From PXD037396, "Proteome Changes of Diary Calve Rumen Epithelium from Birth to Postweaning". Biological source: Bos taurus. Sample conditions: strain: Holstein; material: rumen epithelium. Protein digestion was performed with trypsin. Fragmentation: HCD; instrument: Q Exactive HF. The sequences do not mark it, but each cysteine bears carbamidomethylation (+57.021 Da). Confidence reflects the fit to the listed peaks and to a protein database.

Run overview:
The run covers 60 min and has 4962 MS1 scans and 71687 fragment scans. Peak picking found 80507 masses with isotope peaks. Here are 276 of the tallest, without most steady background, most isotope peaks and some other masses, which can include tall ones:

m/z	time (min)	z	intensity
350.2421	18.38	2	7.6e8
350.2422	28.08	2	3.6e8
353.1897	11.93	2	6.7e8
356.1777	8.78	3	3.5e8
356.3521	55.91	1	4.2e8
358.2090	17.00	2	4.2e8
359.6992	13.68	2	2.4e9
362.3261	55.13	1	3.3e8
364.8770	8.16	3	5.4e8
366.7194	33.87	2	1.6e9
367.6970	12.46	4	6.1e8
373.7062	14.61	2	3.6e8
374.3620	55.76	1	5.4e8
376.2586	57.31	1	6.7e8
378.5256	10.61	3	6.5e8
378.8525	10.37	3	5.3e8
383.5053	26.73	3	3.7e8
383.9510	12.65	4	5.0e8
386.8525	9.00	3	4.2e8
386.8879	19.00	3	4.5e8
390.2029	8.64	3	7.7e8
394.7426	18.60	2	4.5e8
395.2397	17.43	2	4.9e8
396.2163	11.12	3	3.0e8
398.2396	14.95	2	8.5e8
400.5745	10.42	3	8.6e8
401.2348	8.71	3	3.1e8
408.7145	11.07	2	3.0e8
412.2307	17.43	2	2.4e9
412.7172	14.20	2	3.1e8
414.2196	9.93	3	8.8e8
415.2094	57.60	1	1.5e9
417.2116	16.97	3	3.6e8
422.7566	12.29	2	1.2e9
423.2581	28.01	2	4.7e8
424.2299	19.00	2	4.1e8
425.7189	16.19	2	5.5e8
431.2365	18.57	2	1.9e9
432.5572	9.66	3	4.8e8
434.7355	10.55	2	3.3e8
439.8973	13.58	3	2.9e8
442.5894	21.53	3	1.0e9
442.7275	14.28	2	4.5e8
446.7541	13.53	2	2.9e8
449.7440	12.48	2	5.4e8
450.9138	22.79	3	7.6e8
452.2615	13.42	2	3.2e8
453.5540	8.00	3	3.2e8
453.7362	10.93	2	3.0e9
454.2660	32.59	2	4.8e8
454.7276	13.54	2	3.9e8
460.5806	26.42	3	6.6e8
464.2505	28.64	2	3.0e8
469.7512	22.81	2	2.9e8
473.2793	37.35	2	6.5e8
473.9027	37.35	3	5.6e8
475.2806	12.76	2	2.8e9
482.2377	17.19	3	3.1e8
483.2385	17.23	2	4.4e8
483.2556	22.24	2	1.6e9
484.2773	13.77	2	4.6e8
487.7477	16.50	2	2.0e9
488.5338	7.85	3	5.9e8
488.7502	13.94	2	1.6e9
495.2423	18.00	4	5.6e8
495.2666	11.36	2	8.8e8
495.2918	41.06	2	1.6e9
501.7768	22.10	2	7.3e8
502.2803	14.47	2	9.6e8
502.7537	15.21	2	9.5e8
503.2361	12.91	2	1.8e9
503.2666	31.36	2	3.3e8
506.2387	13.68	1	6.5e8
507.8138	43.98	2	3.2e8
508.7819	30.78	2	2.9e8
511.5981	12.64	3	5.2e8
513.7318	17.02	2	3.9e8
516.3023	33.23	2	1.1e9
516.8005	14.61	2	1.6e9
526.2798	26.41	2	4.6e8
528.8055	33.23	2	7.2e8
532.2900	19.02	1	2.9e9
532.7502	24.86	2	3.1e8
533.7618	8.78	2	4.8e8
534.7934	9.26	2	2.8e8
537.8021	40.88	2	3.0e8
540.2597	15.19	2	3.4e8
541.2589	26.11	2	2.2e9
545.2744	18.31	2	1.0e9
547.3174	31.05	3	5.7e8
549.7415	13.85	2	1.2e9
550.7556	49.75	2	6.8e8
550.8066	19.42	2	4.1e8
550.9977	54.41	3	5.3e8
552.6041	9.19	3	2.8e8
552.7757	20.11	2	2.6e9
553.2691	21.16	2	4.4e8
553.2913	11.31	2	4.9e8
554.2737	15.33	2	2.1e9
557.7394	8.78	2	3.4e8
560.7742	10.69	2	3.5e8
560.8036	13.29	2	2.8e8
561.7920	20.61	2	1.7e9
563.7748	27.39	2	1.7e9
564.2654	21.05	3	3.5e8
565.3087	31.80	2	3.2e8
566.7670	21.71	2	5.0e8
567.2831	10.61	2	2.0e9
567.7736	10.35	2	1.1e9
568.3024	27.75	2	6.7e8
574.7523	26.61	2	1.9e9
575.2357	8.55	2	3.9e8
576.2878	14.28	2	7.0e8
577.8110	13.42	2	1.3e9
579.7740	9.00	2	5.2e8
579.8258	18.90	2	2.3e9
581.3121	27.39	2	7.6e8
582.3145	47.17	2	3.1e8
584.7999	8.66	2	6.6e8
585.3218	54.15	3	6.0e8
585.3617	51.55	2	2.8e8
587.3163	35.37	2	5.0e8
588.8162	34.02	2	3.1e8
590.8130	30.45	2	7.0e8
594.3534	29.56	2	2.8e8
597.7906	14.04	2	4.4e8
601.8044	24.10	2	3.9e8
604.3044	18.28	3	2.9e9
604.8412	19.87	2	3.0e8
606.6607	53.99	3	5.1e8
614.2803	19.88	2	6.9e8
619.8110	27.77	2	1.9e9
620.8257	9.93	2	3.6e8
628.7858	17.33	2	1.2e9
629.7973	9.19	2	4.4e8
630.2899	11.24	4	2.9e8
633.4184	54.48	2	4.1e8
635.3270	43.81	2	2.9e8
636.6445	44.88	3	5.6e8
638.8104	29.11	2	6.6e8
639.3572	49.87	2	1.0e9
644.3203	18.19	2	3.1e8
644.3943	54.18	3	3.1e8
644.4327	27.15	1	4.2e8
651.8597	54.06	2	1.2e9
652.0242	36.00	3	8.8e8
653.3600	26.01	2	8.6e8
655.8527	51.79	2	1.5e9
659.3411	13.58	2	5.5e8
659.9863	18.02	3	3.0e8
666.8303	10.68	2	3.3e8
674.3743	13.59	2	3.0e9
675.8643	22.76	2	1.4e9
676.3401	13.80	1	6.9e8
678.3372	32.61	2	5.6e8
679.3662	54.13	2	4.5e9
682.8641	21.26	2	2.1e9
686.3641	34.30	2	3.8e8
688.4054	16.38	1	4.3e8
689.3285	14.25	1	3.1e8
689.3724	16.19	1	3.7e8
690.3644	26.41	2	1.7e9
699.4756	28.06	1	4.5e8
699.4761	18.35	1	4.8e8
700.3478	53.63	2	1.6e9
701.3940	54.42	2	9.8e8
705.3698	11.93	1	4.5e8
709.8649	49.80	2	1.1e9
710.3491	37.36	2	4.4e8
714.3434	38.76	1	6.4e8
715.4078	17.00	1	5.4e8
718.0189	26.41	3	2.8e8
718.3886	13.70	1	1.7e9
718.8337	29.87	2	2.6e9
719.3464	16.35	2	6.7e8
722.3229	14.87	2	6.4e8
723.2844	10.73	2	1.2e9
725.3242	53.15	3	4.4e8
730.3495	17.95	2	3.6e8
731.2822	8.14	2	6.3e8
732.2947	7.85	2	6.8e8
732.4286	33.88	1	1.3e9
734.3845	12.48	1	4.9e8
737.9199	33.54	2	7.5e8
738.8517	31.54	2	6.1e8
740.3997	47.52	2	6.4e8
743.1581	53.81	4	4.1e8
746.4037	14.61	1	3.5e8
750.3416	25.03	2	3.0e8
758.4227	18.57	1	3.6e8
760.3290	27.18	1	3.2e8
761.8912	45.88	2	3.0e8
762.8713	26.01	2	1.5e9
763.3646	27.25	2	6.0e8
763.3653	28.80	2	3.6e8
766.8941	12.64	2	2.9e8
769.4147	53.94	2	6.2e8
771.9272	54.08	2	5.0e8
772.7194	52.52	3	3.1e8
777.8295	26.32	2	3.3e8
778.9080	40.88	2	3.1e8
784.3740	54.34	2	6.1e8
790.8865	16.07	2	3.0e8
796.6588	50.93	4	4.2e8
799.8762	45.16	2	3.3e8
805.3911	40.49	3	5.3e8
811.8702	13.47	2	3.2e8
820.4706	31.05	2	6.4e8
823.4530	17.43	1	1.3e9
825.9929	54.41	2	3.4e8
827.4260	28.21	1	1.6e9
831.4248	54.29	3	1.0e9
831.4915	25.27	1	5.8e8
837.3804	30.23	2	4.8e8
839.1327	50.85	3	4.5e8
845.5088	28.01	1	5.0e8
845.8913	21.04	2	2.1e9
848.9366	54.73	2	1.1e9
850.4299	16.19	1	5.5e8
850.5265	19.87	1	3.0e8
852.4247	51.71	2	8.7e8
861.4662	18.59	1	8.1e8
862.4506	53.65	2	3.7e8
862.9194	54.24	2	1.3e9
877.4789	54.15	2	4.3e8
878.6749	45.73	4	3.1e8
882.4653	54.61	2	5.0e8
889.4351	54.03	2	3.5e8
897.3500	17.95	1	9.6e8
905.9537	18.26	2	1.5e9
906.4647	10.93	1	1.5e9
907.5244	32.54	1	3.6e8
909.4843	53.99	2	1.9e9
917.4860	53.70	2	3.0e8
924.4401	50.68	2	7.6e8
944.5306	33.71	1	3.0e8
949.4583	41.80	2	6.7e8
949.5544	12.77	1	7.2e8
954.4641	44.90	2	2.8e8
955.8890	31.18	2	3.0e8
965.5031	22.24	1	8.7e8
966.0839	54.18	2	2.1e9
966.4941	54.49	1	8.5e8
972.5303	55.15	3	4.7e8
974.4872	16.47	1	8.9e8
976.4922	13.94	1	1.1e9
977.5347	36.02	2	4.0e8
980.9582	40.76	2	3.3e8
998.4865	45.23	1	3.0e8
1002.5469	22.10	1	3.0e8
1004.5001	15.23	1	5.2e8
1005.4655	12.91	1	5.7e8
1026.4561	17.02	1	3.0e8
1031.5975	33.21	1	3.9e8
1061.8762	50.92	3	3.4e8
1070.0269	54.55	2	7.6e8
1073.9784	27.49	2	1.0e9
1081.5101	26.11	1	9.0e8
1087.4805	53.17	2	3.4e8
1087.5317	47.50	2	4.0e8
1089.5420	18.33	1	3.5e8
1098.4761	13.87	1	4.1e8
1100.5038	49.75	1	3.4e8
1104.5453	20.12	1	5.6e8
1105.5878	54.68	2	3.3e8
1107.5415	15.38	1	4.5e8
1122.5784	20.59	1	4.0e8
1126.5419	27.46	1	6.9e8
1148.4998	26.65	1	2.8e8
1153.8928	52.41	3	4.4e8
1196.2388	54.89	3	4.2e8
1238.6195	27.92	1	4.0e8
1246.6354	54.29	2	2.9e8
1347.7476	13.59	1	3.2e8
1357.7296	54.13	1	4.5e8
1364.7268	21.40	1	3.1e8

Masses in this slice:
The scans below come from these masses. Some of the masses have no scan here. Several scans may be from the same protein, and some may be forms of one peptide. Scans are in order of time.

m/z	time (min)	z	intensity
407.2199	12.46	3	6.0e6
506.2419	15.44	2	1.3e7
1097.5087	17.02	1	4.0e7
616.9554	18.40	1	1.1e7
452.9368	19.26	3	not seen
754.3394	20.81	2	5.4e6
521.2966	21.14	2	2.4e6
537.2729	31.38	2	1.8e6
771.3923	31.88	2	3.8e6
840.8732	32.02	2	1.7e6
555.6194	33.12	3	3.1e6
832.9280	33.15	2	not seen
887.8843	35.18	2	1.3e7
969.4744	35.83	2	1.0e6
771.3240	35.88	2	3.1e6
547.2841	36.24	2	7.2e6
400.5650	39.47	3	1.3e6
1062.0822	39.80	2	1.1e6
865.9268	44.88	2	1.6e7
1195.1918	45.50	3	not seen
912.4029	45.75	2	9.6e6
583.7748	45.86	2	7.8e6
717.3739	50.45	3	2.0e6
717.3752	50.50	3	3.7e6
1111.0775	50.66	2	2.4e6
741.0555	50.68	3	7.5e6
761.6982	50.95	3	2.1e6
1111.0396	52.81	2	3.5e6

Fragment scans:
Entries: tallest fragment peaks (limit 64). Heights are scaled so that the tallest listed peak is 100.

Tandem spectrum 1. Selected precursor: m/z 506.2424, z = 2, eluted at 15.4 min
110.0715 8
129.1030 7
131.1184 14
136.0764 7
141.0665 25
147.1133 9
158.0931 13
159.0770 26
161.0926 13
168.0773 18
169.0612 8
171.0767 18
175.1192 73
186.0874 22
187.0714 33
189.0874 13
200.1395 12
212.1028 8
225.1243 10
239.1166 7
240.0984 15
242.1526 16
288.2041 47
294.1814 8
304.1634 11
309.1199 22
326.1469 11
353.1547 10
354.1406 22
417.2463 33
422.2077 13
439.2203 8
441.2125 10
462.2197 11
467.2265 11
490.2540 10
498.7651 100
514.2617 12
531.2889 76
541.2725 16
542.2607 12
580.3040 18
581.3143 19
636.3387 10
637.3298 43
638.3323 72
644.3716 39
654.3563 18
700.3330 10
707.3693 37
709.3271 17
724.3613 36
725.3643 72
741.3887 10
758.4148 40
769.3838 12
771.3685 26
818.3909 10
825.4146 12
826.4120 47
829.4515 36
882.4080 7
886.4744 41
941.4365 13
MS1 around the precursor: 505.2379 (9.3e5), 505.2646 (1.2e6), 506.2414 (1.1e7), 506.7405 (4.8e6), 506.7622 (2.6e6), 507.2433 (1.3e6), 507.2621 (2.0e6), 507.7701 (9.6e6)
Plausible peptides:
- ADTSGYLER (confidence 99%)
Peak identities: immonium Y 136.0764, y1-NH3 158.0931, a2 159.0770, b2-H2O 169.0612, y1 175.1192, b2 187.0714, y2 304.1634, y3 417.2463, y4 580.3040, y5 637.3298, y6 724.3613, y7 825.4146

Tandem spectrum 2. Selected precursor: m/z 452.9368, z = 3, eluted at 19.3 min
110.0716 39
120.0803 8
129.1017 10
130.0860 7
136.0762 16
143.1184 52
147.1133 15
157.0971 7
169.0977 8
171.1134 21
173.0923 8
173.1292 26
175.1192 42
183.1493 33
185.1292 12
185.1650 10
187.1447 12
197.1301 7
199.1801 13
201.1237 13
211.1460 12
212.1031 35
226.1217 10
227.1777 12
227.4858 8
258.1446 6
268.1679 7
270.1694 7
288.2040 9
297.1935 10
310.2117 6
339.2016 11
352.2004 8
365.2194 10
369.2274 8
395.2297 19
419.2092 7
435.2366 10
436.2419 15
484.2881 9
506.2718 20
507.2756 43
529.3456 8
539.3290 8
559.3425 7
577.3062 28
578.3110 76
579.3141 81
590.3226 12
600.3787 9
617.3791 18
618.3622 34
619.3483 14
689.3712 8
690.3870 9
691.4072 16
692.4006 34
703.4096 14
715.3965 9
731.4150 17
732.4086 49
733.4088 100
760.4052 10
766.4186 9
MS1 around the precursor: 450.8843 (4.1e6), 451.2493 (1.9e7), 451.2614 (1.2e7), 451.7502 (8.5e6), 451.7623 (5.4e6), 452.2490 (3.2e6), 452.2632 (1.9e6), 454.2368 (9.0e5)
Plausible peptides: no peptide assigned

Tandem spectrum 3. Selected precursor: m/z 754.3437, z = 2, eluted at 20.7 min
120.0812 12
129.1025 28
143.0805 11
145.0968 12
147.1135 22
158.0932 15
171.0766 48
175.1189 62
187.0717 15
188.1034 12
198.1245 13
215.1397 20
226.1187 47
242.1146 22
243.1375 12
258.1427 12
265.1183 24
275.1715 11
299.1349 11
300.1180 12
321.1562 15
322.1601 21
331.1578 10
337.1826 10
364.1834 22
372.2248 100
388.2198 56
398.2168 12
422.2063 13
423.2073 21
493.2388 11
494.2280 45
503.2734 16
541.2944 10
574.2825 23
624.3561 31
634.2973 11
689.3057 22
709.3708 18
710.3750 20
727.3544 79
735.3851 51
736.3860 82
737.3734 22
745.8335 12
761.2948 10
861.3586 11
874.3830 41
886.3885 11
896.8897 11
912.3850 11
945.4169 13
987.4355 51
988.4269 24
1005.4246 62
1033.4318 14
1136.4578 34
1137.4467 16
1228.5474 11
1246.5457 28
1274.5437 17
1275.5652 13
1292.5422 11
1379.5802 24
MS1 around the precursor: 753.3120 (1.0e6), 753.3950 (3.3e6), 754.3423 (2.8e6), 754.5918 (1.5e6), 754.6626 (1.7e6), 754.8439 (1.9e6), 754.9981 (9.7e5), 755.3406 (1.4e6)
Plausible peptides:
- KSDEDDALMMPQK (confidence 99%)
Peak identities: y1-H2O 129.1025, y1 147.1135, b2-H2O 198.1245, y2-NH3 258.1427, y2 275.1715, b3 331.1578, y3 372.2248, y4 503.2734, y5 634.2973, p-NH3 2+ 745.8335, b7 761.2948, b8 874.3830, b9 1005.4246, b10 1136.4578, y11-H2O 1274.5437, y11 1292.5422, y12 1379.5802

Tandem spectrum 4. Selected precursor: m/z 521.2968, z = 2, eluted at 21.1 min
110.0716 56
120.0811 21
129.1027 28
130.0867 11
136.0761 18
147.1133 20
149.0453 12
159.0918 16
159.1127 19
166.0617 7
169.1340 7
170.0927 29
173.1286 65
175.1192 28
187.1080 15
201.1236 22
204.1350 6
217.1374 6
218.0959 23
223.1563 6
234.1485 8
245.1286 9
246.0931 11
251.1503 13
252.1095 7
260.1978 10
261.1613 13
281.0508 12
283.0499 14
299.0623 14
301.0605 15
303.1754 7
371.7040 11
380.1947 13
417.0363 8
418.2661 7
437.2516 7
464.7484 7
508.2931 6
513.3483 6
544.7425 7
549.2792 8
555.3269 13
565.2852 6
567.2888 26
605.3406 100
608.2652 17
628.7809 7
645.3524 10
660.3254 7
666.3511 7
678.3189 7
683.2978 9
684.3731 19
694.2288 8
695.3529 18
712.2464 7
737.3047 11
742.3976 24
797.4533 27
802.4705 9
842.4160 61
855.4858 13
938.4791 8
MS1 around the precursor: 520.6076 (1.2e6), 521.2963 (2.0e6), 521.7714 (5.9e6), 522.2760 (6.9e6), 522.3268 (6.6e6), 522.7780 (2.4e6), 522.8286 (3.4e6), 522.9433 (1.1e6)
Plausible peptides:
- SVIHPFVSR (confidence 99%)
Peak identities: immonium H 110.0716, immonium F 120.0811, a2 159.1127, y1 175.1192, b2 187.1080, y5 2+ 303.1754, y6 2+ 371.7040, b4 437.2516, y4 508.2931, y5 605.3406, y6 742.3976, y7 855.4858

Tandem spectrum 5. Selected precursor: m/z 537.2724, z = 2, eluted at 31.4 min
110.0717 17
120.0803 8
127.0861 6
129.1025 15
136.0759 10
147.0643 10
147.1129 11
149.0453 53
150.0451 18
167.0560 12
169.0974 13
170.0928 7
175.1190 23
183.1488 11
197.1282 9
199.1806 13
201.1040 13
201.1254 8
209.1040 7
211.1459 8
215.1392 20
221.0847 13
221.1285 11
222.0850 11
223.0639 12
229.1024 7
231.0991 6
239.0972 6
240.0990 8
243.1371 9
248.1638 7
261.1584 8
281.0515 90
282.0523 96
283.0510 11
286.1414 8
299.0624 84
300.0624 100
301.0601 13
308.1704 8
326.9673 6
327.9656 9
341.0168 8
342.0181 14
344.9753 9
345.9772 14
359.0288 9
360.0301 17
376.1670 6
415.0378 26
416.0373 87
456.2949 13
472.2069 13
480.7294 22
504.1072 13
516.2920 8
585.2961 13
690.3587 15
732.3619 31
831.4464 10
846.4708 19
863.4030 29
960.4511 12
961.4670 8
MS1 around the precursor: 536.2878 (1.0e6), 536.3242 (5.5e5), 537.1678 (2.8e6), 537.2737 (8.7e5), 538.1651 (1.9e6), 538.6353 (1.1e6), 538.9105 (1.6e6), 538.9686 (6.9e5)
Plausible peptides:
- LPMFLHCR (confidence 99%)
Peak identities: immonium H 110.0717, immonium F 120.0803, y1 175.1190, a2 183.1488, b2 211.1459, y3 472.2069, y7 2+ 480.7294, y4 585.2961, y5 732.3619, y6 863.4030, y7 960.4511

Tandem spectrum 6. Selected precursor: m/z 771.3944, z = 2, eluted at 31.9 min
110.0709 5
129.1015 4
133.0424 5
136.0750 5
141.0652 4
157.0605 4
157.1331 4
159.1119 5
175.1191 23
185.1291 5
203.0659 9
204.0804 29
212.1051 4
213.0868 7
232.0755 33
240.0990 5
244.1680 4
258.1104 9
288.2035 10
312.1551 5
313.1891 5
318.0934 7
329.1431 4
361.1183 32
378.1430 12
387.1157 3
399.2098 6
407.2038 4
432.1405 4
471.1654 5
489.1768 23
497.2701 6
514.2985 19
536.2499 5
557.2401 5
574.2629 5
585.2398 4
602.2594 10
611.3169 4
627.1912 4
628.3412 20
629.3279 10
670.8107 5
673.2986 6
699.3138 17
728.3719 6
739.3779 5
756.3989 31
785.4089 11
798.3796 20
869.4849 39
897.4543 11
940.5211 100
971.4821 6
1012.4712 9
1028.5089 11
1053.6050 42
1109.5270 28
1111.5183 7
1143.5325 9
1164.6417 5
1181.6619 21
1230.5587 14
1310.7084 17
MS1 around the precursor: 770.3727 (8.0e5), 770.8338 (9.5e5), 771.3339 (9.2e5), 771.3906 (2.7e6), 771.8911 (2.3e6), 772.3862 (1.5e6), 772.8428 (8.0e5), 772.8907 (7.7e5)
Plausible peptides:
- CAEQIALQNPELR (confidence 99%)
Peak identities: a1 133.0424, int. IA-CO 157.1331, y1 175.1191, int. IA 185.1291, a2 204.0804, int. NP 212.1051, b2 232.0755, int. EQ-H2O 240.0990, int. EQ 258.1104, y2 288.2035, int. QIA 313.1891, int. AEQ 329.1431, b3 361.1183, b4-H2O 471.1654, b4 489.1768, y4-NH3 497.2701, y4 514.2985, a5 574.2629, b5-NH3 585.2398, b5 602.2594, y5-NH3 611.3169, y5 628.3412, b6 673.2986, y6-NH3 739.3779, y6 756.3989, y7 869.4849, y8 940.5211, y9 1053.6050, y10-NH3 1164.6417, y10 1181.6619, y11 1310.7084
Looks chimeric with: SDDNPDVVYETMR, charge 2, m/z 770.84; its peaks: b2 203.0659, b3 318.0934, y4 536.2499, y5 699.3138, y6 798.3796, y7 897.4543, y8 1012.4712, y9 1109.5270

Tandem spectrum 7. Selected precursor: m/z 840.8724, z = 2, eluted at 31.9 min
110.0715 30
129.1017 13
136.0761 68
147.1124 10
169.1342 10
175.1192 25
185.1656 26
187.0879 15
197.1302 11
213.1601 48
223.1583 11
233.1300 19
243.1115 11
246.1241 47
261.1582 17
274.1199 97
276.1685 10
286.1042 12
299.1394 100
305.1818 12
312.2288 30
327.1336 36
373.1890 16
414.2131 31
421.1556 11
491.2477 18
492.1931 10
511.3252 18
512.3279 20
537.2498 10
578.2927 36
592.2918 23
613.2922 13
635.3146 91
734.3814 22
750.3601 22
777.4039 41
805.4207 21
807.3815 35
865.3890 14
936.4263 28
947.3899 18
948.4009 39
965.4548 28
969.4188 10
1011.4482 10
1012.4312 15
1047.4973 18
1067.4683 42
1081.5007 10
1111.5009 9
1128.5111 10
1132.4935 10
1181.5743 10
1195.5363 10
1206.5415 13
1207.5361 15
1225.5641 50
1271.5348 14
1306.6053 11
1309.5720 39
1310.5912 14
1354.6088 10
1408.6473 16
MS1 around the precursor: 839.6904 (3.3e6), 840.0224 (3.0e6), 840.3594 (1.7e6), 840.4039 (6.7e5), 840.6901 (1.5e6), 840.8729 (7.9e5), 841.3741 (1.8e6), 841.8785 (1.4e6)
Plausible peptides:
- YYEPYCAVGPGYGGK (confidence 99%)
Peak identities: y1-H2O 129.1017, immonium Y 136.0761, y1 147.1124, y3 261.1582, a2 299.1394, b2 327.1336, int. PYC 421.1556, int. PYCA 492.1931, y6 578.2927, y12 2+ 613.2922, y7 635.3146, y8 734.3814, y9 805.4207, y10 965.4548, y11 1128.5111, y12 1225.5641, y13 1354.6088

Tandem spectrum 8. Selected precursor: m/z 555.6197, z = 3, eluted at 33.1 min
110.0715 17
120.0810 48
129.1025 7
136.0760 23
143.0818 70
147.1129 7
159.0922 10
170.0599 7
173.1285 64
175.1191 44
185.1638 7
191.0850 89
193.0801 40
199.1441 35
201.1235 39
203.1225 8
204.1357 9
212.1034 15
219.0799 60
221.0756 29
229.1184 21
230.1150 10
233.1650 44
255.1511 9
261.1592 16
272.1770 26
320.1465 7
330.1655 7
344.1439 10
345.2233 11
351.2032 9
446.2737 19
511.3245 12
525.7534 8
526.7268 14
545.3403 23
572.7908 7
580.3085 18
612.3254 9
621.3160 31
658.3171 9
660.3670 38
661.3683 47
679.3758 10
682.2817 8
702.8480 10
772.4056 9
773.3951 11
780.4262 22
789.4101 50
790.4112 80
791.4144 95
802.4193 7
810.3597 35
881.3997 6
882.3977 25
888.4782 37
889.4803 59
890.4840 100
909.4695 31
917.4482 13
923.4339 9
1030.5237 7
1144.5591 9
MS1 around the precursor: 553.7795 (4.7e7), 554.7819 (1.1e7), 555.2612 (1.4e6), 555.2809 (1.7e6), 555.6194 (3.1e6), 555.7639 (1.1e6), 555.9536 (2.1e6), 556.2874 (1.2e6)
Plausible peptides:
- FLYPNIDKDHAFGK (confidence 99%)
Peak identities: immonium H 110.0715, immonium F 120.0810, y1-H2O 129.1025, immonium Y 136.0760, y1 147.1129, y2 204.1357, a2 233.1650, b2 261.1592, y3 351.2032, y10 2+ 572.7908, y11 2+ 621.3160, y12 2+ 702.8480, y7 802.4193, y8 917.4482, y9 1030.5237, y10 1144.5591

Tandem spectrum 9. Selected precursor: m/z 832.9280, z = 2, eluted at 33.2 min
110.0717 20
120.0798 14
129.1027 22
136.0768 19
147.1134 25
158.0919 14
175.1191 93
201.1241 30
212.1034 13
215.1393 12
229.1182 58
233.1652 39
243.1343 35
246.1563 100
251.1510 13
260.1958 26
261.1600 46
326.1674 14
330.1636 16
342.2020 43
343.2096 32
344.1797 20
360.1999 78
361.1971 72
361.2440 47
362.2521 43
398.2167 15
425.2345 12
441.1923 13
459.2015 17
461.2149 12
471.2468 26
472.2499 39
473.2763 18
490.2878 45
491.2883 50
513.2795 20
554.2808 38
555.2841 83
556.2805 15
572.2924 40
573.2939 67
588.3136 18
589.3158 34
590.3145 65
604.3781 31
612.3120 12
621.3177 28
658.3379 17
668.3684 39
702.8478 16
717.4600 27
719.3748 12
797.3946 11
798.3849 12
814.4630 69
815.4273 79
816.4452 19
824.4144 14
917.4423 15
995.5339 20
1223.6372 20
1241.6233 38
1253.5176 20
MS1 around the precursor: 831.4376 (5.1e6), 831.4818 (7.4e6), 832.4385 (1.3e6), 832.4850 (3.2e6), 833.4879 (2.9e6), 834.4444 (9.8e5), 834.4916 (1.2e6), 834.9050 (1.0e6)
The same neutral mass as scan 8, at another charge and at about the same time. Recurring here: that scan's b2, y1, y8, y11 2+ and y12 2+.
Plausible peptides:
- FLYPNIDKDHAFGK (confidence 90%)
Peak identities: immonium H 110.0717, immonium F 120.0798, y1-H2O 129.1027, immonium Y 136.0768, y1 147.1134, a2 233.1652, b2 261.1600, y11-H2O 2+ 612.3120, y11 2+ 621.3177, y12 2+ 702.8478, p-NH3 2+ 824.4144, y8 917.4423, y11 1241.6233

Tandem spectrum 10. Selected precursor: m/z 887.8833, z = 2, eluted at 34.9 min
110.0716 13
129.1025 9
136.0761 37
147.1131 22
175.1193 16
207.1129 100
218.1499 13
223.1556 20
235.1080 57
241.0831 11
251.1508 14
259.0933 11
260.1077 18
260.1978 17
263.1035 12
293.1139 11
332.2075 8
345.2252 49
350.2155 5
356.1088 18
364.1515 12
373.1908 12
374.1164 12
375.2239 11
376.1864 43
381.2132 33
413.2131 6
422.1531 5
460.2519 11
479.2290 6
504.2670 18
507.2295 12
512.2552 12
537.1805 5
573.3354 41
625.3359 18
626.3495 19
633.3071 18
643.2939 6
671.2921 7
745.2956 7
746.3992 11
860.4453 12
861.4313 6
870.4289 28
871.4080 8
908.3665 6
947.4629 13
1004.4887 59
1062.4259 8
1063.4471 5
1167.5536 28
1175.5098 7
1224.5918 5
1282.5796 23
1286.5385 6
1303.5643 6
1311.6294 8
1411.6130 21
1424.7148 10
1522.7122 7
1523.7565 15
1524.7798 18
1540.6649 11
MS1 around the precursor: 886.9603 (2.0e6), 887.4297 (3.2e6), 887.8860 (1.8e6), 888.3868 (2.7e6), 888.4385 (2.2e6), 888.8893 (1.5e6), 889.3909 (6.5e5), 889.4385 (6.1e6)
Plausible peptides:
- AYEEDYGSNLEEDIK (confidence 99%)
Peak identities: y1-H2O 129.1025, immonium Y 136.0761, y1 147.1131, a2 207.1129, b2 235.1080, int. EE-H2O 241.0831, int. EE 259.0933, y2 260.1978, int. YE 293.1139, b3 364.1515, y3 375.2239, int. YEE 422.1531, y4 504.2670, int. YEED 537.1805, y5 633.3071, y6 746.3992, y7 860.4453, y8 947.4629, y9 1004.4887, y10 1167.5536, y11 1282.5796, y12 1411.6130, y13 1540.6649

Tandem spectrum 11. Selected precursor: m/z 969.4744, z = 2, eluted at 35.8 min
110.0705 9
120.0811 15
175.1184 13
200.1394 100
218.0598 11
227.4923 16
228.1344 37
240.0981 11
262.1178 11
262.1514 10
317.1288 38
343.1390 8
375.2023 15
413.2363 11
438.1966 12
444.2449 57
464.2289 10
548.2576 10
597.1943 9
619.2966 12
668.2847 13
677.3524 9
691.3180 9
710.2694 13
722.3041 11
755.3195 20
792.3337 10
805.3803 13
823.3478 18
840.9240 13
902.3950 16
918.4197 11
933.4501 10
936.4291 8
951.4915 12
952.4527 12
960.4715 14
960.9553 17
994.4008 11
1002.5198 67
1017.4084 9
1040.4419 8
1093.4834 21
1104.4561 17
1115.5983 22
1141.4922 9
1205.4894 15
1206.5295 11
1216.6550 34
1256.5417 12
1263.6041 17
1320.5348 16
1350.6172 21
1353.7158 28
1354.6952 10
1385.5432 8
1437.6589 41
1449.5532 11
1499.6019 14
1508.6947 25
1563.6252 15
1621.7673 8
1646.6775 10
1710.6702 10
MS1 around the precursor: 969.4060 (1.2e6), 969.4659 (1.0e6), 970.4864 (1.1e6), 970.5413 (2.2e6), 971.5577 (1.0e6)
Plausible peptides:
- (+42.01)-TNPTEHTLPSNSILESR (confidence 90%)
Peak identities: immonium H 110.0705, y1 175.1184, b2-H2O 240.0981, y2 262.1514, b4-H2O 438.1966, y12 2+ 677.3524, b6 722.3041, b7 823.3478, y15 2+ 840.9240, b8-H2O 918.4197, b8 936.4291, p-H2O 2+ 960.4715, p-NH3 2+ 960.9553, y9 1002.5198, y10 1115.5983, y11 1216.6550, y12 1353.7158
Looks chimeric with: NIFNEDTSDFSGM(+15.99)SETK, charge 2, m/z 969.41; its peaks: b2 228.1344, b3 375.2023, y4 464.2289, y6 668.2847, y7 755.3195, y9 1017.4084, y11 1205.4894, y13 1449.5532, y15 1710.6702

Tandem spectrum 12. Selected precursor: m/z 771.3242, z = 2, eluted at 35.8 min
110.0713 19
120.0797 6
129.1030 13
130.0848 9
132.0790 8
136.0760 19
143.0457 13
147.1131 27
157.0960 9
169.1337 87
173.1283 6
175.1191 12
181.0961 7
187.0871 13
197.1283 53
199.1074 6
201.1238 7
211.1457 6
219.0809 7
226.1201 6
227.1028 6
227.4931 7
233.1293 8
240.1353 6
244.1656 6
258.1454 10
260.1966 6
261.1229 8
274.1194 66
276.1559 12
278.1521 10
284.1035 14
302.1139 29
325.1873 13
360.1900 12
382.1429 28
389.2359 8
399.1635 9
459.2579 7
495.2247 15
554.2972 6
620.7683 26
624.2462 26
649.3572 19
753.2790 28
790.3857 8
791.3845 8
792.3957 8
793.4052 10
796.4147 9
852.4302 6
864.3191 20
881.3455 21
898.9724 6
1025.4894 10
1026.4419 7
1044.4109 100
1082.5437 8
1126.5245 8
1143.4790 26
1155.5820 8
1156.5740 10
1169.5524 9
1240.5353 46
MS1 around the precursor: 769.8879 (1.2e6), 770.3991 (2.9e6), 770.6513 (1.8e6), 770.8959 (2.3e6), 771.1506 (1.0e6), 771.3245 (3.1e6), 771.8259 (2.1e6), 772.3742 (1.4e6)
Plausible peptides:
- DWPVYQEGCMEK (confidence 99%)
Peak identities: y1-H2O 129.1030, y1-NH3 130.0848, immonium Y 136.0760, y1 147.1131, int. PV-CO 169.1337, int. PV 197.1283, y2-H2O 258.1454, a2 274.1194, y2 276.1559, b2-H2O 284.1035, b2 302.1139, int. PVY 360.1900, b3 399.1635, y10 2+ 620.7683, y5 624.2462, y6 753.2790, y7-NH3 864.3191, y7 881.3455, y8 1044.4109, y9 1143.4790, y10 1240.5353

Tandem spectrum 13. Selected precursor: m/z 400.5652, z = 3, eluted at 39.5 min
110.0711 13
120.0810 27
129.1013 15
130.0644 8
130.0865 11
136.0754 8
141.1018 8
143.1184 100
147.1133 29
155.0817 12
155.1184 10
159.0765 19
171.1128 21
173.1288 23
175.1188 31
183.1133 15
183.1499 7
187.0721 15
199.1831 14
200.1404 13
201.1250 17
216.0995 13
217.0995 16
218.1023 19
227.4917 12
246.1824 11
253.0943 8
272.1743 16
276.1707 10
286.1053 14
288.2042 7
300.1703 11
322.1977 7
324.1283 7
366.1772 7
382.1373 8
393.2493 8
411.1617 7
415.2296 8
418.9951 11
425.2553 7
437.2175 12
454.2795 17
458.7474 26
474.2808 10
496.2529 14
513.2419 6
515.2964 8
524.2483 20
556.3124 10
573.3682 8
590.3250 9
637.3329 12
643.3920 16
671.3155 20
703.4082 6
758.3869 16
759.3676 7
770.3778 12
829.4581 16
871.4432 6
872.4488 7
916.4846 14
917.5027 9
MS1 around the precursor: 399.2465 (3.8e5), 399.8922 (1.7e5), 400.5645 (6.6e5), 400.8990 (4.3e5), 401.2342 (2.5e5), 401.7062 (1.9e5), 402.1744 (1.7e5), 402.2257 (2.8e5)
Plausible peptides:
- GILSADHLFVK (confidence 99%)
Peak identities: immonium H 110.0711, immonium F 120.0810, y1-H2O 129.1013, y1-NH3 130.0865, a2 143.1184, y1 147.1133, b2 171.1128, y2 246.1824, y5 2+ 322.1977, int. ADH 324.1283, int. DHL 366.1772, y3 393.2493, int. SADH 411.1617, y7 2+ 415.2296, int. ADHL 437.2175, y8 2+ 458.7474, int. DHLF 513.2419, y9 2+ 515.2964, y5 643.3920, y7 829.4581, y8 916.4846

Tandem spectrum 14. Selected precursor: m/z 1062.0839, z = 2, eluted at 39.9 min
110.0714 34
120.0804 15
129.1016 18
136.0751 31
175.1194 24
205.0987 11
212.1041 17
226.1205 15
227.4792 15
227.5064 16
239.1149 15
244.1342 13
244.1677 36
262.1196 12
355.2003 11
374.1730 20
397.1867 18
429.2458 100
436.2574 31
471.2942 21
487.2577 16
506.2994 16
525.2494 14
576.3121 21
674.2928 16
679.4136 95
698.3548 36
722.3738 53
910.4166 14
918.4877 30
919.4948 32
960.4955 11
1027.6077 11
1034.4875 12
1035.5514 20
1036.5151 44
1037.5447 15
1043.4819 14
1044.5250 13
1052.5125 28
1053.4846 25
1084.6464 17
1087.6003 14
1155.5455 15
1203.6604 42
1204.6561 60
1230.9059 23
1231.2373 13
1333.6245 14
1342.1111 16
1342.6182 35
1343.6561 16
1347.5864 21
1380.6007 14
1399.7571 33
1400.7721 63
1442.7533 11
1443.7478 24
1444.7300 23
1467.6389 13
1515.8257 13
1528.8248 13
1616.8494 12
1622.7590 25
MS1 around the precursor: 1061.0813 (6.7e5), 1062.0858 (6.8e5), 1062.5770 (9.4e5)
Plausible peptides:
- KTYITDPVPAPCVPPLQPK selected as M+2 (confidence 80%)
- none of these (confidence 20%)
Peak identities: y1-H2O 129.1016, immonium Y 136.0751, y2 244.1677, y3-NH3 355.2003, int. PPLQ 436.2574, b4 506.2994, int. PAPCV 525.2494, y6 679.4136, b6 722.3738, b8 918.4877, b8 isotope 919.4948, y9 1035.5514, y11 1203.6604, y11 isotope 1204.6561, b12 1343.6561, y13 1399.7571, y13 isotope 1400.7721, b13 1442.7533, b13 isotope 1443.7478

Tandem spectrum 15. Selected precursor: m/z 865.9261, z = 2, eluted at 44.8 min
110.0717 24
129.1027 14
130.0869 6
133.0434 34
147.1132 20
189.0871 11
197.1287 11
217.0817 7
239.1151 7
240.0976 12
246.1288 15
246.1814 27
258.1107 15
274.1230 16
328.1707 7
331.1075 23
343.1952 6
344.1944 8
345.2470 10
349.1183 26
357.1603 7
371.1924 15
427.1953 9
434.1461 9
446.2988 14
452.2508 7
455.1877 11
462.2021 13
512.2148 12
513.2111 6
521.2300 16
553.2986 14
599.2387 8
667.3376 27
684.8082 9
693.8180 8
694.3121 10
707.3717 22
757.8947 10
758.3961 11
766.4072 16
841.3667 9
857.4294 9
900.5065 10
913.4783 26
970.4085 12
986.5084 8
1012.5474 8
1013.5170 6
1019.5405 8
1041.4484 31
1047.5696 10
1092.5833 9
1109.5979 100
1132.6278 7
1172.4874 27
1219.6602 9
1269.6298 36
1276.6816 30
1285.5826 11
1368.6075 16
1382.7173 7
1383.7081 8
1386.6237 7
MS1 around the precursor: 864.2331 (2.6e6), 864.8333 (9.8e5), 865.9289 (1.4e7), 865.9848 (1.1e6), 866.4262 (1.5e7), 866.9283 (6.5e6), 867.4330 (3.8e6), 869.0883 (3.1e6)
Plausible peptides:
- SETHGSLEEAMLTVVK (confidence 90%)
Peak identities: immonium H 110.0717, y1-H2O 129.1027, y1-NH3 130.0869, y1 147.1132, a2 189.0871, b2 217.0817, int. TH 239.1151, y2 246.1814, y3 345.2470, a4 427.1953, y4 446.2988, b4 455.1877, b5 512.2148, b10 2+ 521.2300, b6 599.2387, b13-H2O 2+ 684.8082, b13 2+ 693.8180, b7-H2O 694.3121, y13 2+ 707.3717, y14 2+ 757.8947, y14 2+ isotope 758.3961, b8 841.3667, p-NH3 2+ 857.4294, b9 970.4085, y9 1019.5405, b10 1041.4484, y10 1132.6278, b11 1172.4874, y11 1219.6602, y12 1276.6816, b12 1285.5826, b13-H2O 1368.6075, b13 1386.6237

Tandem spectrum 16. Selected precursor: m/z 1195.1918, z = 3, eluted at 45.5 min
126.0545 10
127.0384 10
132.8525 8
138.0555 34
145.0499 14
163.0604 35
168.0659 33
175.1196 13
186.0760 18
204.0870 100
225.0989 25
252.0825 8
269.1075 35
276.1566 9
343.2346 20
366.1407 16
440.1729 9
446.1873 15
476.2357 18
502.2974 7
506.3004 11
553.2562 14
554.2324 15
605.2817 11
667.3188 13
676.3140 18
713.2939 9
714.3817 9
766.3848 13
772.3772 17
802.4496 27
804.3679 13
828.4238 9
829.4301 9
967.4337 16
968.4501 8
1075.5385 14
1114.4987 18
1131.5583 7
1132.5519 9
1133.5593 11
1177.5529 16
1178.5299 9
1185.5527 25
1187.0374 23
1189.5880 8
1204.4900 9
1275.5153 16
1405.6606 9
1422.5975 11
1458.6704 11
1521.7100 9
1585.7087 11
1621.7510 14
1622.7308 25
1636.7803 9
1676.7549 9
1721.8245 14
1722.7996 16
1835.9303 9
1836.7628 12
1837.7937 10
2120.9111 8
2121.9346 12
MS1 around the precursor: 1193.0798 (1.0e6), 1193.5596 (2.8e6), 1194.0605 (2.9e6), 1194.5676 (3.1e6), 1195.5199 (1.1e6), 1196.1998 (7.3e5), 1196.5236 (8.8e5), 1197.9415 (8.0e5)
Plausible peptides: unknown

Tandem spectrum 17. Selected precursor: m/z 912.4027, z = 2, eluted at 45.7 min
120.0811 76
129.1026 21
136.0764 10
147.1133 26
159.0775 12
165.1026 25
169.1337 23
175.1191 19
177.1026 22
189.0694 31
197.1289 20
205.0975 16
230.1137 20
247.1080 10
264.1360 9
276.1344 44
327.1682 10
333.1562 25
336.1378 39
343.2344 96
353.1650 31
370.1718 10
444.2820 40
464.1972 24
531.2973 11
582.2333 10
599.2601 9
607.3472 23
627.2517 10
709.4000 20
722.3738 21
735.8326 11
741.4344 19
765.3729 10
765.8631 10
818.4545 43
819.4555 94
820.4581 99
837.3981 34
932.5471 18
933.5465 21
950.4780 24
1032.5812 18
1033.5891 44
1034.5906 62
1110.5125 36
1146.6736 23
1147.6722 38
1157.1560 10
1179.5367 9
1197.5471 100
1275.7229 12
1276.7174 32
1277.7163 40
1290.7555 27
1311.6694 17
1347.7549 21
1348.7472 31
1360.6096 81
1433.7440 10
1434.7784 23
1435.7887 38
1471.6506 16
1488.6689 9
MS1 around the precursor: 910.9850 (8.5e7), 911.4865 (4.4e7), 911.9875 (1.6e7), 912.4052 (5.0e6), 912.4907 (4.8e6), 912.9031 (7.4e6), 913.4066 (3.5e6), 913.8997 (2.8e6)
Plausible peptides:
- MGFQYSCIDDYTPVK (confidence 99%)
Peak identities: immonium F 120.0811, y1-H2O 129.1026, immonium Y 136.0764, y1 147.1133, b2 189.0694, int. GFQ 333.1562, b3 336.1378, y3 343.2344, y4 444.2820, b4 464.1972, y5 607.3472, y6 722.3738, y12-H2O 2+ 735.8326, y7 837.3981, y8 950.4780, y9 1110.5125, y10-H2O 1179.5367, y10 1197.5471, y11 1360.6096, y12-NH3 1471.6506, y12 1488.6689

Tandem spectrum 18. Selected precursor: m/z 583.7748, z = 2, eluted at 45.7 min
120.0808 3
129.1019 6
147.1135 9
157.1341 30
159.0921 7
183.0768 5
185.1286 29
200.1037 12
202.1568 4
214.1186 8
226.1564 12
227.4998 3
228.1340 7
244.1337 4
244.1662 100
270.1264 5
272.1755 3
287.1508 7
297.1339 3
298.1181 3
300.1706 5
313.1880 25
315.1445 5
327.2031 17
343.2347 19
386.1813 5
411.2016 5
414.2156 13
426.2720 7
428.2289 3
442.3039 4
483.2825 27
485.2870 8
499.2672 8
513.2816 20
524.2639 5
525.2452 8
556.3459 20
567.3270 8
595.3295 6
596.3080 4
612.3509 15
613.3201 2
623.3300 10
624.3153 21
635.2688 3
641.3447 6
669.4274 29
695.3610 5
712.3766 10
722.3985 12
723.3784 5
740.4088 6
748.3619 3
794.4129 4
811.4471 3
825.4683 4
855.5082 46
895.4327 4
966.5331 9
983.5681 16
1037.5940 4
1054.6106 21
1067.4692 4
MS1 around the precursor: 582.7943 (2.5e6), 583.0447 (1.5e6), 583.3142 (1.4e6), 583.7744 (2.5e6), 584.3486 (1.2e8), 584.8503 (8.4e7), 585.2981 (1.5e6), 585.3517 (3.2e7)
Plausible peptides:
- VGDFLNWCR (confidence 90%)
Peak identities: immonium F 120.0808, a2 129.1019, immonium W 159.0921, a3 244.1337, y4 635.2688, y5 748.3619, y6 895.4327, y8 1067.4692
Looks chimeric with: IAQWLNVVPK, charge 2, m/z 584.35; its peaks: y1 147.1135, b2 185.1286, y2 244.1662, b3 313.1880, y3 343.2347, y4 442.3039, b4 499.2672, y5 556.3459, b5 612.3509, y6 669.4274, y7 855.5082, y8 983.5681, y9 1054.6106

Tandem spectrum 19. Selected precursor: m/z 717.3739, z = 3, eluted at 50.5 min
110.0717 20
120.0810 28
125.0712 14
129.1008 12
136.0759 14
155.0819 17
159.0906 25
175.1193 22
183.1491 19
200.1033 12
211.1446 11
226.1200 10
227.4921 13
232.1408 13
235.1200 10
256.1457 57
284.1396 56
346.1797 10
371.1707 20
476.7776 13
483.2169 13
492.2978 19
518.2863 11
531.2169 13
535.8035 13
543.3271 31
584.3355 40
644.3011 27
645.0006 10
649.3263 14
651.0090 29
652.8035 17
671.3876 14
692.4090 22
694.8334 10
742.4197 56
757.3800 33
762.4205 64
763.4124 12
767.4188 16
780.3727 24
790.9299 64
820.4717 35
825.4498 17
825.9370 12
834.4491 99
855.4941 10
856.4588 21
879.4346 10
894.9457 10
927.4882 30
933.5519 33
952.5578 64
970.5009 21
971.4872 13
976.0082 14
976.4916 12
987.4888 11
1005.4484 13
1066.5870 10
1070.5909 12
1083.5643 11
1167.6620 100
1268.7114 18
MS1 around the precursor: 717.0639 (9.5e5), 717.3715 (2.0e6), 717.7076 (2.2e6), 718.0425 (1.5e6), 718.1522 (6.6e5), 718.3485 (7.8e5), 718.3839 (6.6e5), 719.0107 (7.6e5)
Plausible peptides:
- AGAPWSGPGTTPHLQSIFLGR (confidence 99%)
Peak identities: immonium H 110.0717, immonium F 120.0810, int. GP 155.0819, immonium W 159.0906, y1 175.1193, b3 200.1033, int. GAP 226.1200, y2 232.1408, int. PH 235.1200, int. PW-CO 256.1457, int. PW 284.1396, int. PWS 371.1707, y4 492.2978, y9 2+ 535.8035, y10 2+ 584.3355, y18 3+ 651.0090, y6 692.4090, y14 2+ 762.4205, y15 2+ 790.9299, y7 820.4717, y16-H2O 2+ 825.4498, y16-NH3 2+ 825.9370, y16 2+ 834.4491, b18-NH3 2+ 894.9457, y17 2+ 927.4882, y8 933.5519, y18 2+ 976.0082, y10 1167.6620, y11 1268.7114

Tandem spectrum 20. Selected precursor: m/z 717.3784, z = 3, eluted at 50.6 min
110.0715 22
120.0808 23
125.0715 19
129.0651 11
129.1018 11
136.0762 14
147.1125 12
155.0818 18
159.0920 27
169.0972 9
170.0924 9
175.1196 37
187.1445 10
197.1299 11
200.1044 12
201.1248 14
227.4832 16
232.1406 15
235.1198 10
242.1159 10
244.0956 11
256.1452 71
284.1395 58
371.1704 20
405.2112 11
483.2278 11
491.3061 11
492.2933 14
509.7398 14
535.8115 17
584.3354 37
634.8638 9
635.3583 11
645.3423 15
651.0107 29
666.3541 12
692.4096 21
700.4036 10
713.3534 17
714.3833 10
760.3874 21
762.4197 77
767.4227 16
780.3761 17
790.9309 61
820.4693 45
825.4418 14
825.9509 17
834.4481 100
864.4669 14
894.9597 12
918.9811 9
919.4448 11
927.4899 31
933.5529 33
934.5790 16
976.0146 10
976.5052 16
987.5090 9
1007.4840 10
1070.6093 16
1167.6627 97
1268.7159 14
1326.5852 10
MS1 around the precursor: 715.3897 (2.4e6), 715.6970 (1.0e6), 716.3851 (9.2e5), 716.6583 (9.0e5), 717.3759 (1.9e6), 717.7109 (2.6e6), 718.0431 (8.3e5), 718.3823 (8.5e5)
The same precursor as scan 19 and at about the same time. Recurring here: that scan's y10 2+, y11, y14 2+, y15 2+, y16 2+, y17 2+, y18 2+ and y18 3+.
Plausible peptides:
- AGAPWSGPGTTPHLQSIFLGR (confidence 99%)
Peak identities: immonium H 110.0715, immonium F 120.0808, b2 129.0651, int. GP 155.0818, immonium W 159.0920, int. AP 169.0972, y1 175.1196, b3 200.1044, int. SI 201.1248, y2 232.1406, int. PH 235.1198, int. SGP 242.1159, int. PW-CO 256.1452, int. PW 284.1395, int. PWS 371.1704, y4 492.2933, y9 2+ 535.8115, y10 2+ 584.3354, y11 2+ 634.8638, y18 3+ 651.0107, y6 692.4096, y14 2+ 762.4197, y15 2+ 790.9309, y7 820.4693, y16-H2O 2+ 825.4418, y16-H2O 2+ isotope 825.9509, y16 2+ 834.4481, y17-NH3 2+ 918.9811, y17 2+ 927.4899, y8 933.5529, y18 2+ 976.0146, y9 1070.6093, y10 1167.6627, y11 1268.7159

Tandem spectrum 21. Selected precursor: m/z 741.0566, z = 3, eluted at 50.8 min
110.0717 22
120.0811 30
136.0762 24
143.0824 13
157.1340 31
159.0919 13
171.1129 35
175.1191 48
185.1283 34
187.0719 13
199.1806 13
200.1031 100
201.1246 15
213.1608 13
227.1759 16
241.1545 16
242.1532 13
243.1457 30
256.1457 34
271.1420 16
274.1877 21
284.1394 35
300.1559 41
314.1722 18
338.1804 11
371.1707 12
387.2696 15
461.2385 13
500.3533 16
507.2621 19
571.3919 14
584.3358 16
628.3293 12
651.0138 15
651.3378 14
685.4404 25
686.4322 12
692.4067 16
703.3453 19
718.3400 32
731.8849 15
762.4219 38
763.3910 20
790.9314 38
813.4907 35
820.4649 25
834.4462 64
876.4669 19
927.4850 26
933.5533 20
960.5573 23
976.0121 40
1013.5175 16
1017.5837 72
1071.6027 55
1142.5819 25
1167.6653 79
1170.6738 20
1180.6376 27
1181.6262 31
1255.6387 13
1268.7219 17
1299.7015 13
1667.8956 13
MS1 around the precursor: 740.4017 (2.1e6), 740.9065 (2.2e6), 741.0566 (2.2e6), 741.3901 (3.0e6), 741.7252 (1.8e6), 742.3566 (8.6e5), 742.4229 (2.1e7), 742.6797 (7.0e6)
Against scan 20, the neutral mass is about 71.03 Da heavier. Shared peaks include scan 20's y10, y10 2+, y11, y14 2+, y15 2+, y16 2+, y17 2+ and y18 2+. Moved by the same mass: that scan's b2 to 200.1031 (b3 here), b3 to 271.1420 (b4 here).
Plausible peptides:
- AAGAPWSGPGTTPHLQSIFLGR (confidence 99%)
Peak identities: immonium H 110.0717, immonium F 120.0811, b2 143.0824, immonium W 159.0919, y1 175.1191, b3 200.1031, a4 243.1457, b4 271.1420, int. TTP 300.1559, int. PWS 371.1707, y10 2+ 584.3358, y6 692.4067, y14 2+ 762.4219, y15 2+ 790.9314, y7 820.4649, y16 2+ 834.4462, y17 2+ 927.4850, y8 933.5533, y18 2+ 976.0121, y10 1167.6653, y11 1268.7219, y16 1667.8956

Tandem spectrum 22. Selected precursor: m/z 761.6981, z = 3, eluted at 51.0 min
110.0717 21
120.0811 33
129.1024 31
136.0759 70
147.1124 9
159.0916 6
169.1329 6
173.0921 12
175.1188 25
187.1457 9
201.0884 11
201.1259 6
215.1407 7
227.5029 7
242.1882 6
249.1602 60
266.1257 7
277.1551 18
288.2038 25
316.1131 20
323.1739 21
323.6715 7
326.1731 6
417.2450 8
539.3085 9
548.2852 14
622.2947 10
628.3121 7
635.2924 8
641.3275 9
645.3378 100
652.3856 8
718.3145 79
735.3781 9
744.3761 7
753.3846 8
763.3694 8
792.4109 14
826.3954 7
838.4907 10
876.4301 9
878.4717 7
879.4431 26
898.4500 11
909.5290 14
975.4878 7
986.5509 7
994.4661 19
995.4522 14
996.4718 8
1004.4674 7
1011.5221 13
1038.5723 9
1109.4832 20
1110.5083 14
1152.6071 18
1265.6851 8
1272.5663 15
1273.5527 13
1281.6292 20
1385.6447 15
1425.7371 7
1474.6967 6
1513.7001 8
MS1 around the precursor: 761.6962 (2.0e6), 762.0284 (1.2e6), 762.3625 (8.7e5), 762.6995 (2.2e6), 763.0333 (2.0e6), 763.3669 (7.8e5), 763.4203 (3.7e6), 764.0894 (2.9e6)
Plausible peptides:
- YLEQVHQLYDDSFPMEIR (confidence 99%)
Peak identities: immonium H 110.0717, immonium F 120.0811, immonium Y 136.0759, y1 175.1188, a2 249.1602, int. HQ 266.1257, b2 277.1551, y2 288.2038, y5 2+ 323.1739, y3 417.2450, y4 548.2852, y5-NH3 628.3121, y5 645.3378, y6 792.4109, y7 879.4431, b7 898.4500, y8 994.4661, y16-NH3 2+ 995.4522, b8 1011.5221, y9 1109.4832, y10 1272.5663, y11 1385.6447, y12 1513.7001

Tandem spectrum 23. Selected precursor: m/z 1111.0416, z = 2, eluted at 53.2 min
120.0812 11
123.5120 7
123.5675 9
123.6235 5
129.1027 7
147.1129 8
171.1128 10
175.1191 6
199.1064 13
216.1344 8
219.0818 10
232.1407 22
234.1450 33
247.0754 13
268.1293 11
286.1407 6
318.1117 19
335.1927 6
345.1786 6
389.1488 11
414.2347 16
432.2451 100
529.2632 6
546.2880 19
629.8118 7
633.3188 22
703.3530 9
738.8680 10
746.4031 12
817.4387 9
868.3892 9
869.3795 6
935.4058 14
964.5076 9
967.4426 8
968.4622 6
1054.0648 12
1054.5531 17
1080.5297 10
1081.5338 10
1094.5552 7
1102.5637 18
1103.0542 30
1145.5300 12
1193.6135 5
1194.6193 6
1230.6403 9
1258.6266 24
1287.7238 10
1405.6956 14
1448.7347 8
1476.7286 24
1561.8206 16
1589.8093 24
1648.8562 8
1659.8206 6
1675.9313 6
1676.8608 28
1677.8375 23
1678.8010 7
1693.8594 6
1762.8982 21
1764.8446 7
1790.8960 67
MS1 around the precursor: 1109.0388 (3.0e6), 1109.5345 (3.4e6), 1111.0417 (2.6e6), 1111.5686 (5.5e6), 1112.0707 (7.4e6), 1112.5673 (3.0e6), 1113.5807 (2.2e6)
Plausible peptides:
- SLFWENNHLLVTSFGEN(+0.98)GR (confidence 80%)
- none of these (confidence 20%)
Peak identities: immonium F 120.0812, y1 175.1191, y2 232.1407, y9 967.4426, y10 1080.5297, y10 isotope 1081.5338, y11 1193.6135, y11 isotope 1194.6193

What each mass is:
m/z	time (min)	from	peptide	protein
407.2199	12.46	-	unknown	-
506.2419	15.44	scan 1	ADTSGYLER	ANXA8
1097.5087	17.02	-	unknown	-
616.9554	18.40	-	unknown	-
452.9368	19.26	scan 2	unknown	-
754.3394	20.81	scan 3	KSDEDDALMMPQK	CD82
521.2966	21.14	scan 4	SVIHPFVSR	VARS1
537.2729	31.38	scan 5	LPMFLHCR	TATDN1
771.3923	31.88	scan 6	CAEQIALQNPELR	BST1
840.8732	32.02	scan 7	YYEPYCAVGPGYGGK	LPP
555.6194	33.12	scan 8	FLYPNIDKDHAFGK	STAT1
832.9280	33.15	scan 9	FLYPNIDKDHAFGK	STAT1
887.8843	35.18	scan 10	AYEEDYGSNLEEDIK	ANXA8
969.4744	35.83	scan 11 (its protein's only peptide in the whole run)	(+42.01)-TNPTEHTLPSNSILESR	ATP2B4 (rests on one peptide)
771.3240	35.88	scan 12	DWPVYQEGCMEK	CD82
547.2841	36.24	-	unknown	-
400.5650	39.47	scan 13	GILSADHLFVK	CSPG4
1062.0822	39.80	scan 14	KTYITDPVPAPCVPPLQPK selected as M+2 (uncertain)	LPP, if the peptide is right
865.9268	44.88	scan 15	SETHGSLEEAMLTVVK	ANXA8
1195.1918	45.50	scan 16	unknown	-
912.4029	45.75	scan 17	MGFQYSCIDDYTPVK	BST1
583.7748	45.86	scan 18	VGDFLNWCR	BST1
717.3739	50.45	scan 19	AGAPWSGPGTTPHLQSIFLGR	BST1
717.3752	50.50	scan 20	AGAPWSGPGTTPHLQSIFLGR	BST1
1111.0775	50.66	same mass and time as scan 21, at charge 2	AAGAPWSGPGTTPHLQSIFLGR	BST1
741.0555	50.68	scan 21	AAGAPWSGPGTTPHLQSIFLGR	BST1
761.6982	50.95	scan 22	YLEQVHQLYDDSFPMEIR	STAT1
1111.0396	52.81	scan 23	SLFWENNHLLVTSFGEN(+0.98)GR (uncertain)	BST1, if the peptide is right

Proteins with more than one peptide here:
- Scans 1, 10 and 15: 3 peptides of Annexin A8 (ANXA8, Q95L54). These scans cover residues 134-157 and 234-249 of its 327 residues.
- Scans 3 and 12: 2 peptides of CD82 antigen (CD82, A0AAA9RU66). These scans cover residues 294-306 and 325-336 of its 384 residues.
- Scans 6, 17, 18, 19, 20 and 21: 5 peptides of ADP-ribosyl cyclase/cyclic ADP-ribose hydrolase (BST1, F1MLP3). These scans cover residues 31-65, 139-147 and 255-269 of its 318 residues. Scan 23 may belong here too.
- Scans 8, 9 and 22: 2 peptides of Signal transducer and activator of transcription (STAT1, A0A3Q1ME65). These scans cover residues 82-99 and 734-747 of its 817 residues.